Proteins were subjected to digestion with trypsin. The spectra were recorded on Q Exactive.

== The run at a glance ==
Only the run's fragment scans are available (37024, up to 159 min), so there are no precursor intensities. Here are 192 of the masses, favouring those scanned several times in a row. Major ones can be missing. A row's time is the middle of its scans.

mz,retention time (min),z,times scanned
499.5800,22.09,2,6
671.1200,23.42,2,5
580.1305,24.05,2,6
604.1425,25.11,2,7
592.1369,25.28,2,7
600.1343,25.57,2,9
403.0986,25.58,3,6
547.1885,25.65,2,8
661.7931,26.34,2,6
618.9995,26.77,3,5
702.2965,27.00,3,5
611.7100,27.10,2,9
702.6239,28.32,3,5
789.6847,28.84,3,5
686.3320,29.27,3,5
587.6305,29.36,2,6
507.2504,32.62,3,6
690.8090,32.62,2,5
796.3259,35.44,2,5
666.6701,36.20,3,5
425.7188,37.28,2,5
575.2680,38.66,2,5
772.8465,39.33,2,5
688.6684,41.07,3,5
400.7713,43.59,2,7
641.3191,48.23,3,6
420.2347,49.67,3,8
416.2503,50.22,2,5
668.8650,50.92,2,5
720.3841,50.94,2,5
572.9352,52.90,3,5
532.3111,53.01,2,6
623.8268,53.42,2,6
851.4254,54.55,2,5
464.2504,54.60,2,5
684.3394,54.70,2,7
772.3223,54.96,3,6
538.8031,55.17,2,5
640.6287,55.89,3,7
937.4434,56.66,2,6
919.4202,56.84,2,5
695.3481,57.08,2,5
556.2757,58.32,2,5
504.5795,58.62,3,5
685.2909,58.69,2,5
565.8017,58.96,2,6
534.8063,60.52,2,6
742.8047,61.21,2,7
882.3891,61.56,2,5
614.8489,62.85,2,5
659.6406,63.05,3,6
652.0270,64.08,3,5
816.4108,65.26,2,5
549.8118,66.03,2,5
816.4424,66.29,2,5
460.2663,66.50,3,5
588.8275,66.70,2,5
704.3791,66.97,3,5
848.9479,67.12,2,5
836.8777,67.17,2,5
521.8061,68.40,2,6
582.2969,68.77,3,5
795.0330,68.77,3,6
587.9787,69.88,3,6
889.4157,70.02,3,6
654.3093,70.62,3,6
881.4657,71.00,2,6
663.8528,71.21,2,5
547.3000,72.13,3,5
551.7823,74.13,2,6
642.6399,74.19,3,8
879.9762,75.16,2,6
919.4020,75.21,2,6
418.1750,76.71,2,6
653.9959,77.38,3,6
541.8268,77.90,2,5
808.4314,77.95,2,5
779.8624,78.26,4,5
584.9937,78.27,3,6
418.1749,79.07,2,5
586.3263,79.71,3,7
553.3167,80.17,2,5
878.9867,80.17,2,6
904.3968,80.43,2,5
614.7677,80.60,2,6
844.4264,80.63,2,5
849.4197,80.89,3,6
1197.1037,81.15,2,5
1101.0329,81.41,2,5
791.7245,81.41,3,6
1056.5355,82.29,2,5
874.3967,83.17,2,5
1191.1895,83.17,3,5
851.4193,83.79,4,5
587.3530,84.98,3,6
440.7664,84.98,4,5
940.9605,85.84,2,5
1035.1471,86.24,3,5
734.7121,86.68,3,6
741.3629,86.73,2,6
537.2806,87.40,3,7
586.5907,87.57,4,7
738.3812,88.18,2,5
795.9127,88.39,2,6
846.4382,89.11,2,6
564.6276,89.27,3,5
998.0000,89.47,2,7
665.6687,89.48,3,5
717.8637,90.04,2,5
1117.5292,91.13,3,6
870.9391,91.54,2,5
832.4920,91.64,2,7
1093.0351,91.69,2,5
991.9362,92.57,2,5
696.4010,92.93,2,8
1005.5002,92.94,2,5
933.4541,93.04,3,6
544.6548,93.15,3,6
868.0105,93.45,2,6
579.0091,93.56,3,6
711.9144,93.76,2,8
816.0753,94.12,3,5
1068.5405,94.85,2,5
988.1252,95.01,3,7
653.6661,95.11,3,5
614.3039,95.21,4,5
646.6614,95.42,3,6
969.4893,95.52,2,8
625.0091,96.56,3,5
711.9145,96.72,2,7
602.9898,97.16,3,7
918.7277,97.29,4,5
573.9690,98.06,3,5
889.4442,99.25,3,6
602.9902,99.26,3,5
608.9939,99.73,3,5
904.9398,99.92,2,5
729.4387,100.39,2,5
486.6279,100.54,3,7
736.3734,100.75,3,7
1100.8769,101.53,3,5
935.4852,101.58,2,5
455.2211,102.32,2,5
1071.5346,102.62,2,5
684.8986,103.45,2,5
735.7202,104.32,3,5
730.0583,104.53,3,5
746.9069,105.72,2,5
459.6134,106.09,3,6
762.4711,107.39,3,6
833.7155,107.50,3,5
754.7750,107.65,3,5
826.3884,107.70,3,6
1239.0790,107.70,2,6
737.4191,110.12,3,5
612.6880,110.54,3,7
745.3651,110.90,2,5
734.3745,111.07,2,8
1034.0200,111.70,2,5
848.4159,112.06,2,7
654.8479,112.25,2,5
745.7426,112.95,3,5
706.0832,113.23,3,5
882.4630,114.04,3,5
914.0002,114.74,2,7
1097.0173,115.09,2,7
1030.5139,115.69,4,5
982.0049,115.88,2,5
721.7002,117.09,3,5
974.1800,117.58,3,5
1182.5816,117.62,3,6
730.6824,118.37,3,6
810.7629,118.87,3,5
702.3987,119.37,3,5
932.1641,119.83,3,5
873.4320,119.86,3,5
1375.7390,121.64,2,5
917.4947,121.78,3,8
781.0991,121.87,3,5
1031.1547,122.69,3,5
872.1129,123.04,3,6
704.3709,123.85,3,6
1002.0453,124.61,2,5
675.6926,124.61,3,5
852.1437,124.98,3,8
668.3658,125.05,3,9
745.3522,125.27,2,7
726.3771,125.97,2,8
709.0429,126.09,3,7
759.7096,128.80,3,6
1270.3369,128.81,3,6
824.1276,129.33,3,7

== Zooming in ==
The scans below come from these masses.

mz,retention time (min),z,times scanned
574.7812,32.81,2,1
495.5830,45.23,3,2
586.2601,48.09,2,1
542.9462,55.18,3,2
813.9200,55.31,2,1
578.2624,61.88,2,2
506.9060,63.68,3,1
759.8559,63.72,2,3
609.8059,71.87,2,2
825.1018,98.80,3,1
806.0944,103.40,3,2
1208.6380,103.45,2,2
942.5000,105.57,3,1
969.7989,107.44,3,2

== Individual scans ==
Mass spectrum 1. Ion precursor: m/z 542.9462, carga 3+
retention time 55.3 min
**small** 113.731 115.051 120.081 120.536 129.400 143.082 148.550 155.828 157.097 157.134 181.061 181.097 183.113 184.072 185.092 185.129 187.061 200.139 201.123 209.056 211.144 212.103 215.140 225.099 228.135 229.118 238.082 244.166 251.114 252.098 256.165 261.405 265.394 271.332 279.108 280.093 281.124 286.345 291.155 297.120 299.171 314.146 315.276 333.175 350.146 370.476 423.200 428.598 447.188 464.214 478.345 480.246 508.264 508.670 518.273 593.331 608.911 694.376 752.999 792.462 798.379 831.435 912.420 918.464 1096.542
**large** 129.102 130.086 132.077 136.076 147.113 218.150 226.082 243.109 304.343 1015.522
Labelled peaks: 147.113 y1; 218.150 y2; 333.175 y3; 480.246 y4; 593.331 y5; 694.376 y6; 831.435 y7; 918.464 y8; 1015.522 y9; 508.264 y9++; 243.109 b2; 314.146 b3; 129.102 y1-H2O; 130.086 y1-NH3; 200.139 y2-H2O; 201.123 y2-NH3; 225.099 b2-H2O; 226.082 b2-NH3; 297.120 b3-NH3; 256.165 AAL internal; 299.171 ALN internal; 423.200 PSHT internal; 120.081 immonium F
Shortlist:
1. NQAALNPSHTIFDAK	99%

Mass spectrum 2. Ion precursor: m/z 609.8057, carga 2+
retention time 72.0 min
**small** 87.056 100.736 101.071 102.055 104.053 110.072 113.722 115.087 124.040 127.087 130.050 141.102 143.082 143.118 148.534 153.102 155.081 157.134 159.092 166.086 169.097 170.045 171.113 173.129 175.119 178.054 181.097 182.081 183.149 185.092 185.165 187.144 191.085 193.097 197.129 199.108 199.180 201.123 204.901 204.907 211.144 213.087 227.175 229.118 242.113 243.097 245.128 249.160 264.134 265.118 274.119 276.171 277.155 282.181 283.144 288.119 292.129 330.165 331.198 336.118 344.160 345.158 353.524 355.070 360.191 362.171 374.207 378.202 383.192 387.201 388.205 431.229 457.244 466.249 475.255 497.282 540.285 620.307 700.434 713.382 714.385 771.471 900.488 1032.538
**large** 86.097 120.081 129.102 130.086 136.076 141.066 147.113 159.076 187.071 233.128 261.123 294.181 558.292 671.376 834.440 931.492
Labelled peaks: 147.113 y1; 294.181 y2; 457.244 y3; 558.292 y4; 671.376 y5; 834.440 y6; 931.492 y7; 466.249 y7++; 1032.538 y8; 187.071 b2; 288.119 b3; 129.102 y1-H2O; 130.086 y1-NH3; 276.171 y2-H2O; 277.155 y2-NH3; 540.285 y4-H2O; 159.076 a2; 171.113 TP-CO internal; 181.097 TP-H2O internal; 199.108 TP internal; 233.128 PY-CO internal; 261.123 PY internal; 265.118 TY internal; 344.160 TPY-H2O internal; 360.191 YLT-H2O internal; 362.171 TPY internal; 374.207 PYL internal; 378.202 YLT internal; 475.255 TPYL internal; 86.097 immonium L/I; 102.055 immonium E; 120.081 immonium F; 136.076 immonium Y
Shortlist:
1. GETPYLTYFK	99%

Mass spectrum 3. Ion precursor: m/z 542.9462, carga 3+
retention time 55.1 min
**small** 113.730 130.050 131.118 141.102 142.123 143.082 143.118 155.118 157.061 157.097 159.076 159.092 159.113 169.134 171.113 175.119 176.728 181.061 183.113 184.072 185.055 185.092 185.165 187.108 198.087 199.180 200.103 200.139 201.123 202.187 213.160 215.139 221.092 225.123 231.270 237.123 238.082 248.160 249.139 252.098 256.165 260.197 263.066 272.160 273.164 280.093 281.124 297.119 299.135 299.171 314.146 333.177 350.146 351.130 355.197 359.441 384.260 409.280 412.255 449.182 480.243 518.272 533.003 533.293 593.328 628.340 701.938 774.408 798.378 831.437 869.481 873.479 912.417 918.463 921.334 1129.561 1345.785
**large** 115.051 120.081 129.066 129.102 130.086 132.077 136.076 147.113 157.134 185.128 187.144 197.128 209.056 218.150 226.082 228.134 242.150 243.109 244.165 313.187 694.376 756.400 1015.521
Same precursor as scan 1 and at about the same time. The peaks in common include that scan's y2, y3, y4, y5, y6, y7, y8 and y9.
Labelled peaks: 147.113 y1; 218.150 y2; 333.177 y3; 480.243 y4; 593.328 y5; 694.376 y6; 831.437 y7; 918.463 y8; 1015.521 y9; 1129.561 y10; 243.109 b2; 314.146 b3; 129.102 y1-H2O; 130.086 y1-NH3; 200.139 y2-H2O; 201.123 y2-NH3; 226.082 b2-NH3; 297.119 b3-NH3; 256.165 AAL internal; 281.124 NPS-H2O internal; 299.135 NPS internal; 299.171 ALN internal; 120.081 immonium F
Shortlist:
1. NQAALNPSHTIFDAK	99%

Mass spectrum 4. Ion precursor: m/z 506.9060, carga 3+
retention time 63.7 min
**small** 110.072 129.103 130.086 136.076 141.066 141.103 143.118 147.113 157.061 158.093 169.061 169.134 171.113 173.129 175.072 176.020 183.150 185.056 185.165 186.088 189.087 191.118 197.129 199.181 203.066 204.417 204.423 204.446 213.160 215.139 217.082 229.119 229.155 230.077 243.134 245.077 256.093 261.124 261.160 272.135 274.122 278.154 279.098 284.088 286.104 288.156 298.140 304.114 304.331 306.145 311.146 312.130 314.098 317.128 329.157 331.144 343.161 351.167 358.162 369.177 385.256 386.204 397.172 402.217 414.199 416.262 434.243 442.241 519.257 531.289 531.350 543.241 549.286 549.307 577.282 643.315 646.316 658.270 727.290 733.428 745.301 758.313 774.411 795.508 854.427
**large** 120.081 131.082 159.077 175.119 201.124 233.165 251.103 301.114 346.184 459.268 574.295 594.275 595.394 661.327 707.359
Labelled peaks: 175.119 y1; 346.184 y3; 459.268 y4; 574.295 y5; 661.327 y6; 774.411 y7; 186.088 b2; 301.114 b3; 414.199 b4; 543.241 b5; 658.270 b6; 745.301 b7; 272.135 y2-NH3; 329.157 y3-NH3; 442.241 y4-NH3; 643.315 y6-H2O; 169.061 b2-NH3; 284.088 b3-NH3; 397.172 b4-NH3; 727.290 b7-H2O; 158.093 a2; 386.204 a4; 288.156 SIS internal; 343.161 NDL internal; 358.162 DLE internal
Shortlist:
1. ANDLEDSISDIGNR	99%

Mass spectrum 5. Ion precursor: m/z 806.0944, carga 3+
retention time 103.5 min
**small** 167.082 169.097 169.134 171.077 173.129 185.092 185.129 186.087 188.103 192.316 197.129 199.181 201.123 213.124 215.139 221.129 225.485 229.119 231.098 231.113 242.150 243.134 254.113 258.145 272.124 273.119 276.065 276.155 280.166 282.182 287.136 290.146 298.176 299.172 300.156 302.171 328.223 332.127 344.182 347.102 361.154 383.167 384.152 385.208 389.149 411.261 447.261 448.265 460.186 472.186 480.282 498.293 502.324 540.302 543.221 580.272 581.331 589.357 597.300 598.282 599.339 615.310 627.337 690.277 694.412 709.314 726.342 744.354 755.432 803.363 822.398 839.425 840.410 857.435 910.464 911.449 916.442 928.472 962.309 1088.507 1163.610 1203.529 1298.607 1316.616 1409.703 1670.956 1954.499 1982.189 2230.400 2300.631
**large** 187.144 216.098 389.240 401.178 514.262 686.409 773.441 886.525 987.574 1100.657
Labelled peaks: 276.155 y2; 389.240 y3; 502.324 y4; 589.357 y5; 686.409 y6; 773.441 y7; 886.525 y8; 987.574 y9; 1100.657 y10; 216.098 b2; 273.119 b3; 401.178 b4; 514.262 b5; 615.310 b6; 744.354 b7; 857.435 b8; 928.472 b9; 1088.507 b11; 1203.529 b12; 1316.616 b13; 258.145 y2-H2O; 755.432 y7-H2O; 383.167 b4-H2O; 384.152 b4-NH3; 597.300 b6-H2O; 598.282 b6-NH3; 726.342 b7-H2O; 839.425 b8-H2O; 840.410 b8-NH3; 910.464 b9-H2O; 911.449 b9-NH3; 1298.607 b13-H2O; 188.103 a2; 167.082 SP-H2O internal; 173.129 IS-CO internal; 185.092 SP internal; 185.129 LA internal; 186.087 GQ internal; 187.144 IT-CO internal; 197.129 IT-H2O internal; 201.123 IS internal; 215.139 IT internal; 229.119 DL internal; 231.098 TE internal; 242.150 QI internal; 243.134 EL internal; 254.113 SPS-H2O internal; 272.124 SPS internal; 276.065 GCD internal; 280.166 ISP-H2O internal; 287.136 TGQ internal; 298.176 ISP internal; 299.172 GQI internal; 302.171 TIS internal; 328.223 LLT internal; 332.127 CDL internal; 344.182 ITE internal; 347.102 AGCD internal; 385.208 ISPS internal; 389.149 GCDL internal; 411.261 PSLL internal; 540.302 PSLLE internal
Shortlist:
1. NTGQITELAGCDLLTISPSLLEK	99%

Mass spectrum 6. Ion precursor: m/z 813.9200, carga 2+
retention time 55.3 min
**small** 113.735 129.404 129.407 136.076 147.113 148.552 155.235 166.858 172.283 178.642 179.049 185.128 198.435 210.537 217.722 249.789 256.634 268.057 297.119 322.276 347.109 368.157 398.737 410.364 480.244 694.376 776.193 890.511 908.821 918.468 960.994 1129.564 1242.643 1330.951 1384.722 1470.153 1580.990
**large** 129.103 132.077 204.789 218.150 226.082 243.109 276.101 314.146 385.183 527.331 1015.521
Same neutral mass as scan 1, at another charge and at about the same time. The peaks in common include scan 1's b2, b3, y1, y2, y4, y6, y8 and y9.
Labelled peaks: 147.113 y1; 218.150 y2; 480.244 y4; 694.376 y6; 918.468 y8; 1015.521 y9; 1129.564 y10; 1242.643 y11; 1384.722 y13; 243.109 b2; 314.146 b3; 385.183 b4; 129.103 y1-H2O; 226.082 b2-NH3; 297.119 b3-NH3; 368.157 b4-NH3; 185.128 AL internal
Shortlist:
1. NQAALNPSHTIFDAK	99%

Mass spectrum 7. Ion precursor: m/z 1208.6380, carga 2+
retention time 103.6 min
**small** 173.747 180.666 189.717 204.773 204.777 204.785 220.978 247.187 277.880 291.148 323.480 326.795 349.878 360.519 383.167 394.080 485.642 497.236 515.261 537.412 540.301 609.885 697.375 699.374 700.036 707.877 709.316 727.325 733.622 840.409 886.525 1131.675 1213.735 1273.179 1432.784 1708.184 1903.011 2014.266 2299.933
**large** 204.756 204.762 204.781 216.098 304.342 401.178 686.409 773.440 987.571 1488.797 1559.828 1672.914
The same neutral mass as scan 5, at another charge and at about the same time. Shared peaks include scan 5's b2, b4, y6, y7, y8 and y9.
Labelled peaks: 686.409 y6; 773.440 y7; 886.525 y8; 987.571 y9; 1213.735 y11; 1488.797 y14; 1559.828 y15; 1672.914 y16; 1903.011 y18; 216.098 b2; 401.178 b4; 707.877 y13-NH3++; 383.167 b4-H2O; 497.236 b5-NH3; 727.325 b7-NH3; 840.409 b8-NH3; 540.301 PSLLE internal
Shortlist:
1. NTGQITELAGCDLLTISPSLLEK	99%

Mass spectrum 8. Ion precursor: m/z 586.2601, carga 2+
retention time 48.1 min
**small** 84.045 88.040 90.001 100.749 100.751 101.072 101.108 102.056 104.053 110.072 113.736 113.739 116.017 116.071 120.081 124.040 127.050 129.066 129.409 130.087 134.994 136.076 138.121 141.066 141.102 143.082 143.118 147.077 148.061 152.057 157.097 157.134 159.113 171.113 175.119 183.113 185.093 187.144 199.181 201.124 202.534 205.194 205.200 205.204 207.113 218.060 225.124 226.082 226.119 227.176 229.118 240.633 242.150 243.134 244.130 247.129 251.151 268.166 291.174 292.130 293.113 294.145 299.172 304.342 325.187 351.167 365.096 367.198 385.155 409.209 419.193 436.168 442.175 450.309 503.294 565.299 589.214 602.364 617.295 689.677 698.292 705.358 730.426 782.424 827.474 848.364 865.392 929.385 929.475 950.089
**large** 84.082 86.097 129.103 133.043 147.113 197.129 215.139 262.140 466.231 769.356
Labelled peaks: 147.113 y1; 262.140 y2; 409.209 y3; 466.231 y4; 565.299 y5; 769.356 y7; 929.385 y8; 243.134 b2; 129.103 y1-H2O; 130.087 y1-NH3; 244.130 y2-H2O; 705.358 y7-CH4SO; 865.392 y8-CH4SO; 225.124 b2-H2O; 385.155 b3-H2O; 442.175 b4-H2O; 589.214 b5-H2O; 102.056 a1; 215.139 a2; 157.097 VG internal; 218.060 C(+57.02)G internal; 365.096 C(+57.02)GM(+15.99) internal; 419.193 VGFD internal; 84.045 immonium E-H2O; 84.082 immonium K-NH3; 86.097 immonium L/I; 88.040 immonium D; 101.108 immonium K; 104.053 immonium M; 120.081 immonium F; 133.043 immonium C(cam)
Shortlist:
1. ELC(+57.02)GM(+15.99)VGFDK	99%

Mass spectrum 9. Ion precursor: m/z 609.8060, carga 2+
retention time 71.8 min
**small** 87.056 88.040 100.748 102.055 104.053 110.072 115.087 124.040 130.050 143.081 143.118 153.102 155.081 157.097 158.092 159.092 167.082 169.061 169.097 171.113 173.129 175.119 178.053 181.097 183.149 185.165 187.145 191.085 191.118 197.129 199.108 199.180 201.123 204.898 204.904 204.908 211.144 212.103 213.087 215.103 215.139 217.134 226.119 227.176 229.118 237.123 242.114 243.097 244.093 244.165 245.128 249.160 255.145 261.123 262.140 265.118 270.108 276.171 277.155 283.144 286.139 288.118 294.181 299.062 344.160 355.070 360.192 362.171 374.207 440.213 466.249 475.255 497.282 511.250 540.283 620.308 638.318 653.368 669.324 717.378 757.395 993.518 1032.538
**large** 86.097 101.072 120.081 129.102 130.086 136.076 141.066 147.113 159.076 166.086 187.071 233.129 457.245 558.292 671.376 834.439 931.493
The same precursor as scan 2 and at about the same time. Recurring here: that scan's y2, y3, y4, y5, y6, y7, y7++ and y8.
Labelled peaks: 147.113 y1; 294.181 y2; 457.245 y3; 558.292 y4; 671.376 y5; 834.439 y6; 931.493 y7; 466.249 y7++; 1032.538 y8; 187.071 b2; 288.118 b3; 129.102 y1-H2O; 130.086 y1-NH3; 276.171 y2-H2O; 277.155 y2-NH3; 540.283 y4-H2O; 653.368 y5-H2O; 169.061 b2-H2O; 270.108 b3-H2O; 159.076 a2; 171.113 TP-CO internal; 181.097 TP-H2O internal; 187.145 LT-CO internal; 197.129 LT-H2O internal; 199.108 TP internal; 215.139 LT internal; 233.129 PY-CO internal; 237.123 TY-CO internal; 261.123 PY internal; 265.118 TY internal; 344.160 TPY-H2O internal; 362.171 TPY internal; 374.207 PYL internal; 475.255 TPYL internal; 638.318 PYLTY internal; 86.097 immonium L/I; 102.055 immonium E; 120.081 immonium F; 136.076 immonium Y
Shortlist:
1. GETPYLTYFK	99%

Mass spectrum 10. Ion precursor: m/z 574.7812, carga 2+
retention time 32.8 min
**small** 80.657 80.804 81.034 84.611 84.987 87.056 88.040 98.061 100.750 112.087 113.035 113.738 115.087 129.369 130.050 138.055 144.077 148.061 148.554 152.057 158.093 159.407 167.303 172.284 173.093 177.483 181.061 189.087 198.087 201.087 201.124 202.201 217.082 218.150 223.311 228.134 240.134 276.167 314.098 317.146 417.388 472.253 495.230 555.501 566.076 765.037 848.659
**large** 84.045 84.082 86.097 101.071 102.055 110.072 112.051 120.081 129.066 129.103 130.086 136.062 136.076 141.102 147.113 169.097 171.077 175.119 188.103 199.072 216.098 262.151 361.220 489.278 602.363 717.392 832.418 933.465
Labelled peaks: 175.119 y1; 262.151 y2; 361.220 y3; 489.278 y4; 602.363 y5; 717.392 y6; 832.418 y7; 933.465 y8; 216.098 b2; 317.146 b3; 158.093 y1-NH3; 472.253 y4-NH3; 198.087 b2-H2O; 199.072 b2-NH3; 188.103 a2; 84.045 immonium Q-NH3; 86.097 immonium L/I; 87.056 immonium N; 88.040 immonium D; 101.071 immonium Q; 112.087 immonium R-NH3
Shortlist:
1. TNTDDIQVSR	99%

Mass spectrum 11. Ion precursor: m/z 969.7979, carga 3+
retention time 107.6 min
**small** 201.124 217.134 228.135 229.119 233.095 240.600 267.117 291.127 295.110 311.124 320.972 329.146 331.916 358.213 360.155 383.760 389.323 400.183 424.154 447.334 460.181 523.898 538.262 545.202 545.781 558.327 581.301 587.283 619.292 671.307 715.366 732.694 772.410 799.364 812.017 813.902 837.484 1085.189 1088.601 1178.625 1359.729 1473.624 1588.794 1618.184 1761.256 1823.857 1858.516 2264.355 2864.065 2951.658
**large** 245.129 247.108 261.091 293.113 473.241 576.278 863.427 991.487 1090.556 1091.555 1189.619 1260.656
Labelled peaks: 311.124 y2; 538.262 b5; 863.427 b8; 991.487 b9; 1090.556 b10; 545.781 b10++; 1189.619 b11; 1260.656 b12; 1359.729 b13; 1588.794 b15; 293.113 y2-H2O; 424.154 y3-H2O; 329.146 VND internal; 358.213 PFI internal; 360.155 DPF internal; 400.183 AVND internal; 473.241 DPFI internal; 715.366 PFIDLE internal; 1091.555 b10 M+1
Shortlist:
1. ASLEHPEVQVVAVNDPFIDLEYMEY	90%

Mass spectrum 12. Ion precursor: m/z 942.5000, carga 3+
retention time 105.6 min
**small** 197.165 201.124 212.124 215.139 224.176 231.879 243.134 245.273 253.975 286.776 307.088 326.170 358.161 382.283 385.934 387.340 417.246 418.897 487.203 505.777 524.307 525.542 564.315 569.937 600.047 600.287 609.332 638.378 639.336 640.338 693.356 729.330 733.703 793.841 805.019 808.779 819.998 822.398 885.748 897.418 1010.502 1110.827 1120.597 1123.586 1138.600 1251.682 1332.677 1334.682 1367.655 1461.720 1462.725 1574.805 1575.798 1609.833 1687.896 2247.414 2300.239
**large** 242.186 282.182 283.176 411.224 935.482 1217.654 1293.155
Labelled peaks: 417.246 y3; 564.315 y4; 693.356 y5; 822.398 y6; 935.482 y7; 1120.597 y9; 1217.654 y10; 609.332 y10++; 1332.677 y11; 1461.720 y12; 1574.805 y13; 1687.896 y14; 242.186 b2; 1138.600 b10; 1251.682 b11; 224.176 b2-H2O; 215.139 LE-CO internal; 243.134 LE internal; 282.182 LPA internal; 283.176 PGK internal; 358.161 ELD internal; 411.224 PALE internal; 487.203 ELDE internal; 524.307 PALEL internal; 639.336 PALELD internal; 1462.725 y12 M+1; 1575.798 y13 M+1
Shortlist:
1. KLPALELDEELIEDPGKIEEFLER	99%

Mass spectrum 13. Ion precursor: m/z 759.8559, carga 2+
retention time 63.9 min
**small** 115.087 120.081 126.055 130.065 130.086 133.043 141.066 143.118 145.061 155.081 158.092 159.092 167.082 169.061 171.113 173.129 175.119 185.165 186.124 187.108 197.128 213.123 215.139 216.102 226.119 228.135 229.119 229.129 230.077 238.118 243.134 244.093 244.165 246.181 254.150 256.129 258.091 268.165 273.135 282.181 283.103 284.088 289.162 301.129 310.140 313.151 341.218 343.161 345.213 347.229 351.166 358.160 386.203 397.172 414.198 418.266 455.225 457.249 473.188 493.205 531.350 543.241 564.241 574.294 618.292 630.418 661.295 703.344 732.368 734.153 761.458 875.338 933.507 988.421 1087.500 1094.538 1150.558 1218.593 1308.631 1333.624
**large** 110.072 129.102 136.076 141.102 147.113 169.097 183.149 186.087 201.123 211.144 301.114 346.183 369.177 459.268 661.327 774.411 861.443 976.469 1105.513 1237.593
Same neutral mass as scan 4, at another charge and at about the same time. Recurring here: scan 4's b4, b5, y1, y3, y4, y5, y6 and y7.
Labelled peaks: 175.119 y1; 289.162 y2; 346.183 y3; 459.268 y4; 574.294 y5; 661.327 y6; 774.411 y7; 861.443 y8; 976.469 y9; 1105.513 y10; 1218.593 y11; 1333.624 y12; 186.087 b2; 301.114 b3; 414.198 b4; 543.241 b5; 1087.500 y10-H2O; 169.061 b2-NH3; 283.103 b3-H2O; 284.088 b3-NH3; 397.172 b4-NH3; 158.092 a2; 386.203 a4; 143.118 IG-CO internal; 171.113 IG internal; 173.129 SI-CO internal; 201.123 SI internal; 215.139 LE-CO internal; 229.119 DL internal; 230.077 ND internal; 243.134 LE internal; 343.161 NDL internal; 358.160 DLE internal; 473.188 DLED internal
Shortlist:
1. ANDLEDSISDIGNR	99%

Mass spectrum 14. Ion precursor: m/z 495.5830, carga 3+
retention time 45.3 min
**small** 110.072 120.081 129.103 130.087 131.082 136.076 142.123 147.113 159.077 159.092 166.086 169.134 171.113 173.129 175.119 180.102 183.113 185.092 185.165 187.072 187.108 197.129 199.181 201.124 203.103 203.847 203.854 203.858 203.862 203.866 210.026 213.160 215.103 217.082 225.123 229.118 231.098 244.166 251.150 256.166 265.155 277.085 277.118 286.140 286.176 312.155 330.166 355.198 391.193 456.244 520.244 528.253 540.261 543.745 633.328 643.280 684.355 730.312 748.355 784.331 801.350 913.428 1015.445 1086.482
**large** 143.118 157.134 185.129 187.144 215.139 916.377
Labelled peaks: 175.119 y1; 391.193 y3; 528.253 y4; 643.280 y5; 730.312 y6; 801.350 y7; 916.377 y8; 1015.445 y9; 1086.482 y10; 543.745 y10++; 215.139 b2; 286.176 b3; 784.331 y7-NH3; 197.129 b2-H2O; 187.144 a2; 131.082 AS-CO internal; 143.118 AV-CO internal; 157.134 IA-CO internal; 159.077 AS internal; 171.113 AV internal; 185.129 IA internal; 187.072 DA internal; 187.108 VD-CO internal; 215.103 VD internal; 217.082 SE internal; 256.166 AIA internal; 286.140 AVD internal; 110.072 immonium H
Shortlist:
1. TIAIAVDASDHSER	99%

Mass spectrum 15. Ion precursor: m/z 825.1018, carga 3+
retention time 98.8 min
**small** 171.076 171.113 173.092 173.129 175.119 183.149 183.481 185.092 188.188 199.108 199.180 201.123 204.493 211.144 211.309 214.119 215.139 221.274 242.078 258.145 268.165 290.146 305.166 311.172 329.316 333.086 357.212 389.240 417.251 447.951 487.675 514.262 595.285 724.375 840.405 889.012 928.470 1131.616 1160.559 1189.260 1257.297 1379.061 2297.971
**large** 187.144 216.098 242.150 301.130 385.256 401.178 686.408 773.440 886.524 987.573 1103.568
Against scan 7, the neutral mass is about 57.02 Da heavier. The peaks in common include that scan's b2, b4, y6, y7, y8 and y9.
Labelled peaks: 389.240 y3; 686.408 y6; 773.440 y7; 886.524 y8; 987.573 y9; 216.098 b2; 401.178 b4; 514.262 b5; 928.470 b9; 258.145 y2-H2O; 840.405 b8-NH3; 242.150 LAG internal; 333.086 GC(+57.02)D internal
Shortlist:
1. NTGQITELAGC(+57.02)DLLTISPSLLEK	90%

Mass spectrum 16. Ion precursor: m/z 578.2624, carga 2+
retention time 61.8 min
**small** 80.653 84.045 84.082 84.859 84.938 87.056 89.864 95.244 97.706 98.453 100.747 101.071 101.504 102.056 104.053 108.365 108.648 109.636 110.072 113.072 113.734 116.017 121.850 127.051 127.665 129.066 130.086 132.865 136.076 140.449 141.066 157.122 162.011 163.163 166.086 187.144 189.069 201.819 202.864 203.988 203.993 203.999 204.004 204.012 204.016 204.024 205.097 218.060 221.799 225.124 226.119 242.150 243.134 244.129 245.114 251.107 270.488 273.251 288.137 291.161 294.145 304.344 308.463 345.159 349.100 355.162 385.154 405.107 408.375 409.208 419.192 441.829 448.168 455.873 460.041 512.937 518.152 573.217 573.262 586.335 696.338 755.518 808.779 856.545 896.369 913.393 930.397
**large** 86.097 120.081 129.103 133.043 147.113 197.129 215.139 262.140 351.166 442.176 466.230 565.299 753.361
Against scan 8, the neutral mass is about 16.00 Da lighter. The peaks in common include scan 8's b2, y1, y2, y3, y4 and y5. Moved by the same mass: scan 8's y7 to 753.361, y8 to 913.393.
Labelled peaks: 147.113 y1; 262.140 y2; 409.208 y3; 466.230 y4; 565.299 y5; 696.338 y6; 753.361 y7; 913.393 y8; 243.134 b2; 129.103 y1-H2O; 130.086 y1-NH3; 244.129 y2-H2O; 245.114 y2-NH3; 896.369 y8-NH3; 225.124 b2-H2O; 385.154 b3-H2O; 442.176 b4-H2O; 573.217 b5-H2O; 102.056 a1; 215.139 a2; 189.069 GM internal; 205.097 GF internal; 218.060 C(+57.02)G internal; 288.137 GMV internal; 345.159 GMVG internal; 349.100 C(+57.02)GM internal; 419.192 VGFD internal; 448.168 C(+57.02)GMV internal; 84.045 immonium E-H2O; 84.082 immonium K-NH3; 86.097 immonium L/I; 104.053 immonium M; 120.081 immonium F; 133.043 immonium C(cam)
Shortlist:
1. ELC(+57.02)GMVGFDK	99%

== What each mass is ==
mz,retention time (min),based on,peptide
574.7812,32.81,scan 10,TNTDDIQVSR
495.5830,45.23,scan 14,TIAIAVDASDHSER
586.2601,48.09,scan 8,ELC(+57.02)GM(+15.99)VGFDK
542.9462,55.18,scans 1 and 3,NQAALNPSHTIFDAK
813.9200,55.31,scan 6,NQAALNPSHTIFDAK
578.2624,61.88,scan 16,ELC(+57.02)GMVGFDK
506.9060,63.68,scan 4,ANDLEDSISDIGNR
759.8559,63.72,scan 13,ANDLEDSISDIGNR
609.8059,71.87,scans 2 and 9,GETPYLTYFK
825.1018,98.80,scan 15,NTGQITELAGC(+57.02)DLLTISPSLLEK
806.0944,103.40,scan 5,NTGQITELAGCDLLTISPSLLEK
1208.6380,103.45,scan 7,NTGQITELAGCDLLTISPSLLEK
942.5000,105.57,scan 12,KLPALELDEELIEDPGKIEEFLER
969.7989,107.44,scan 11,ASLEHPEVQVVAVNDPFIDLEYMEY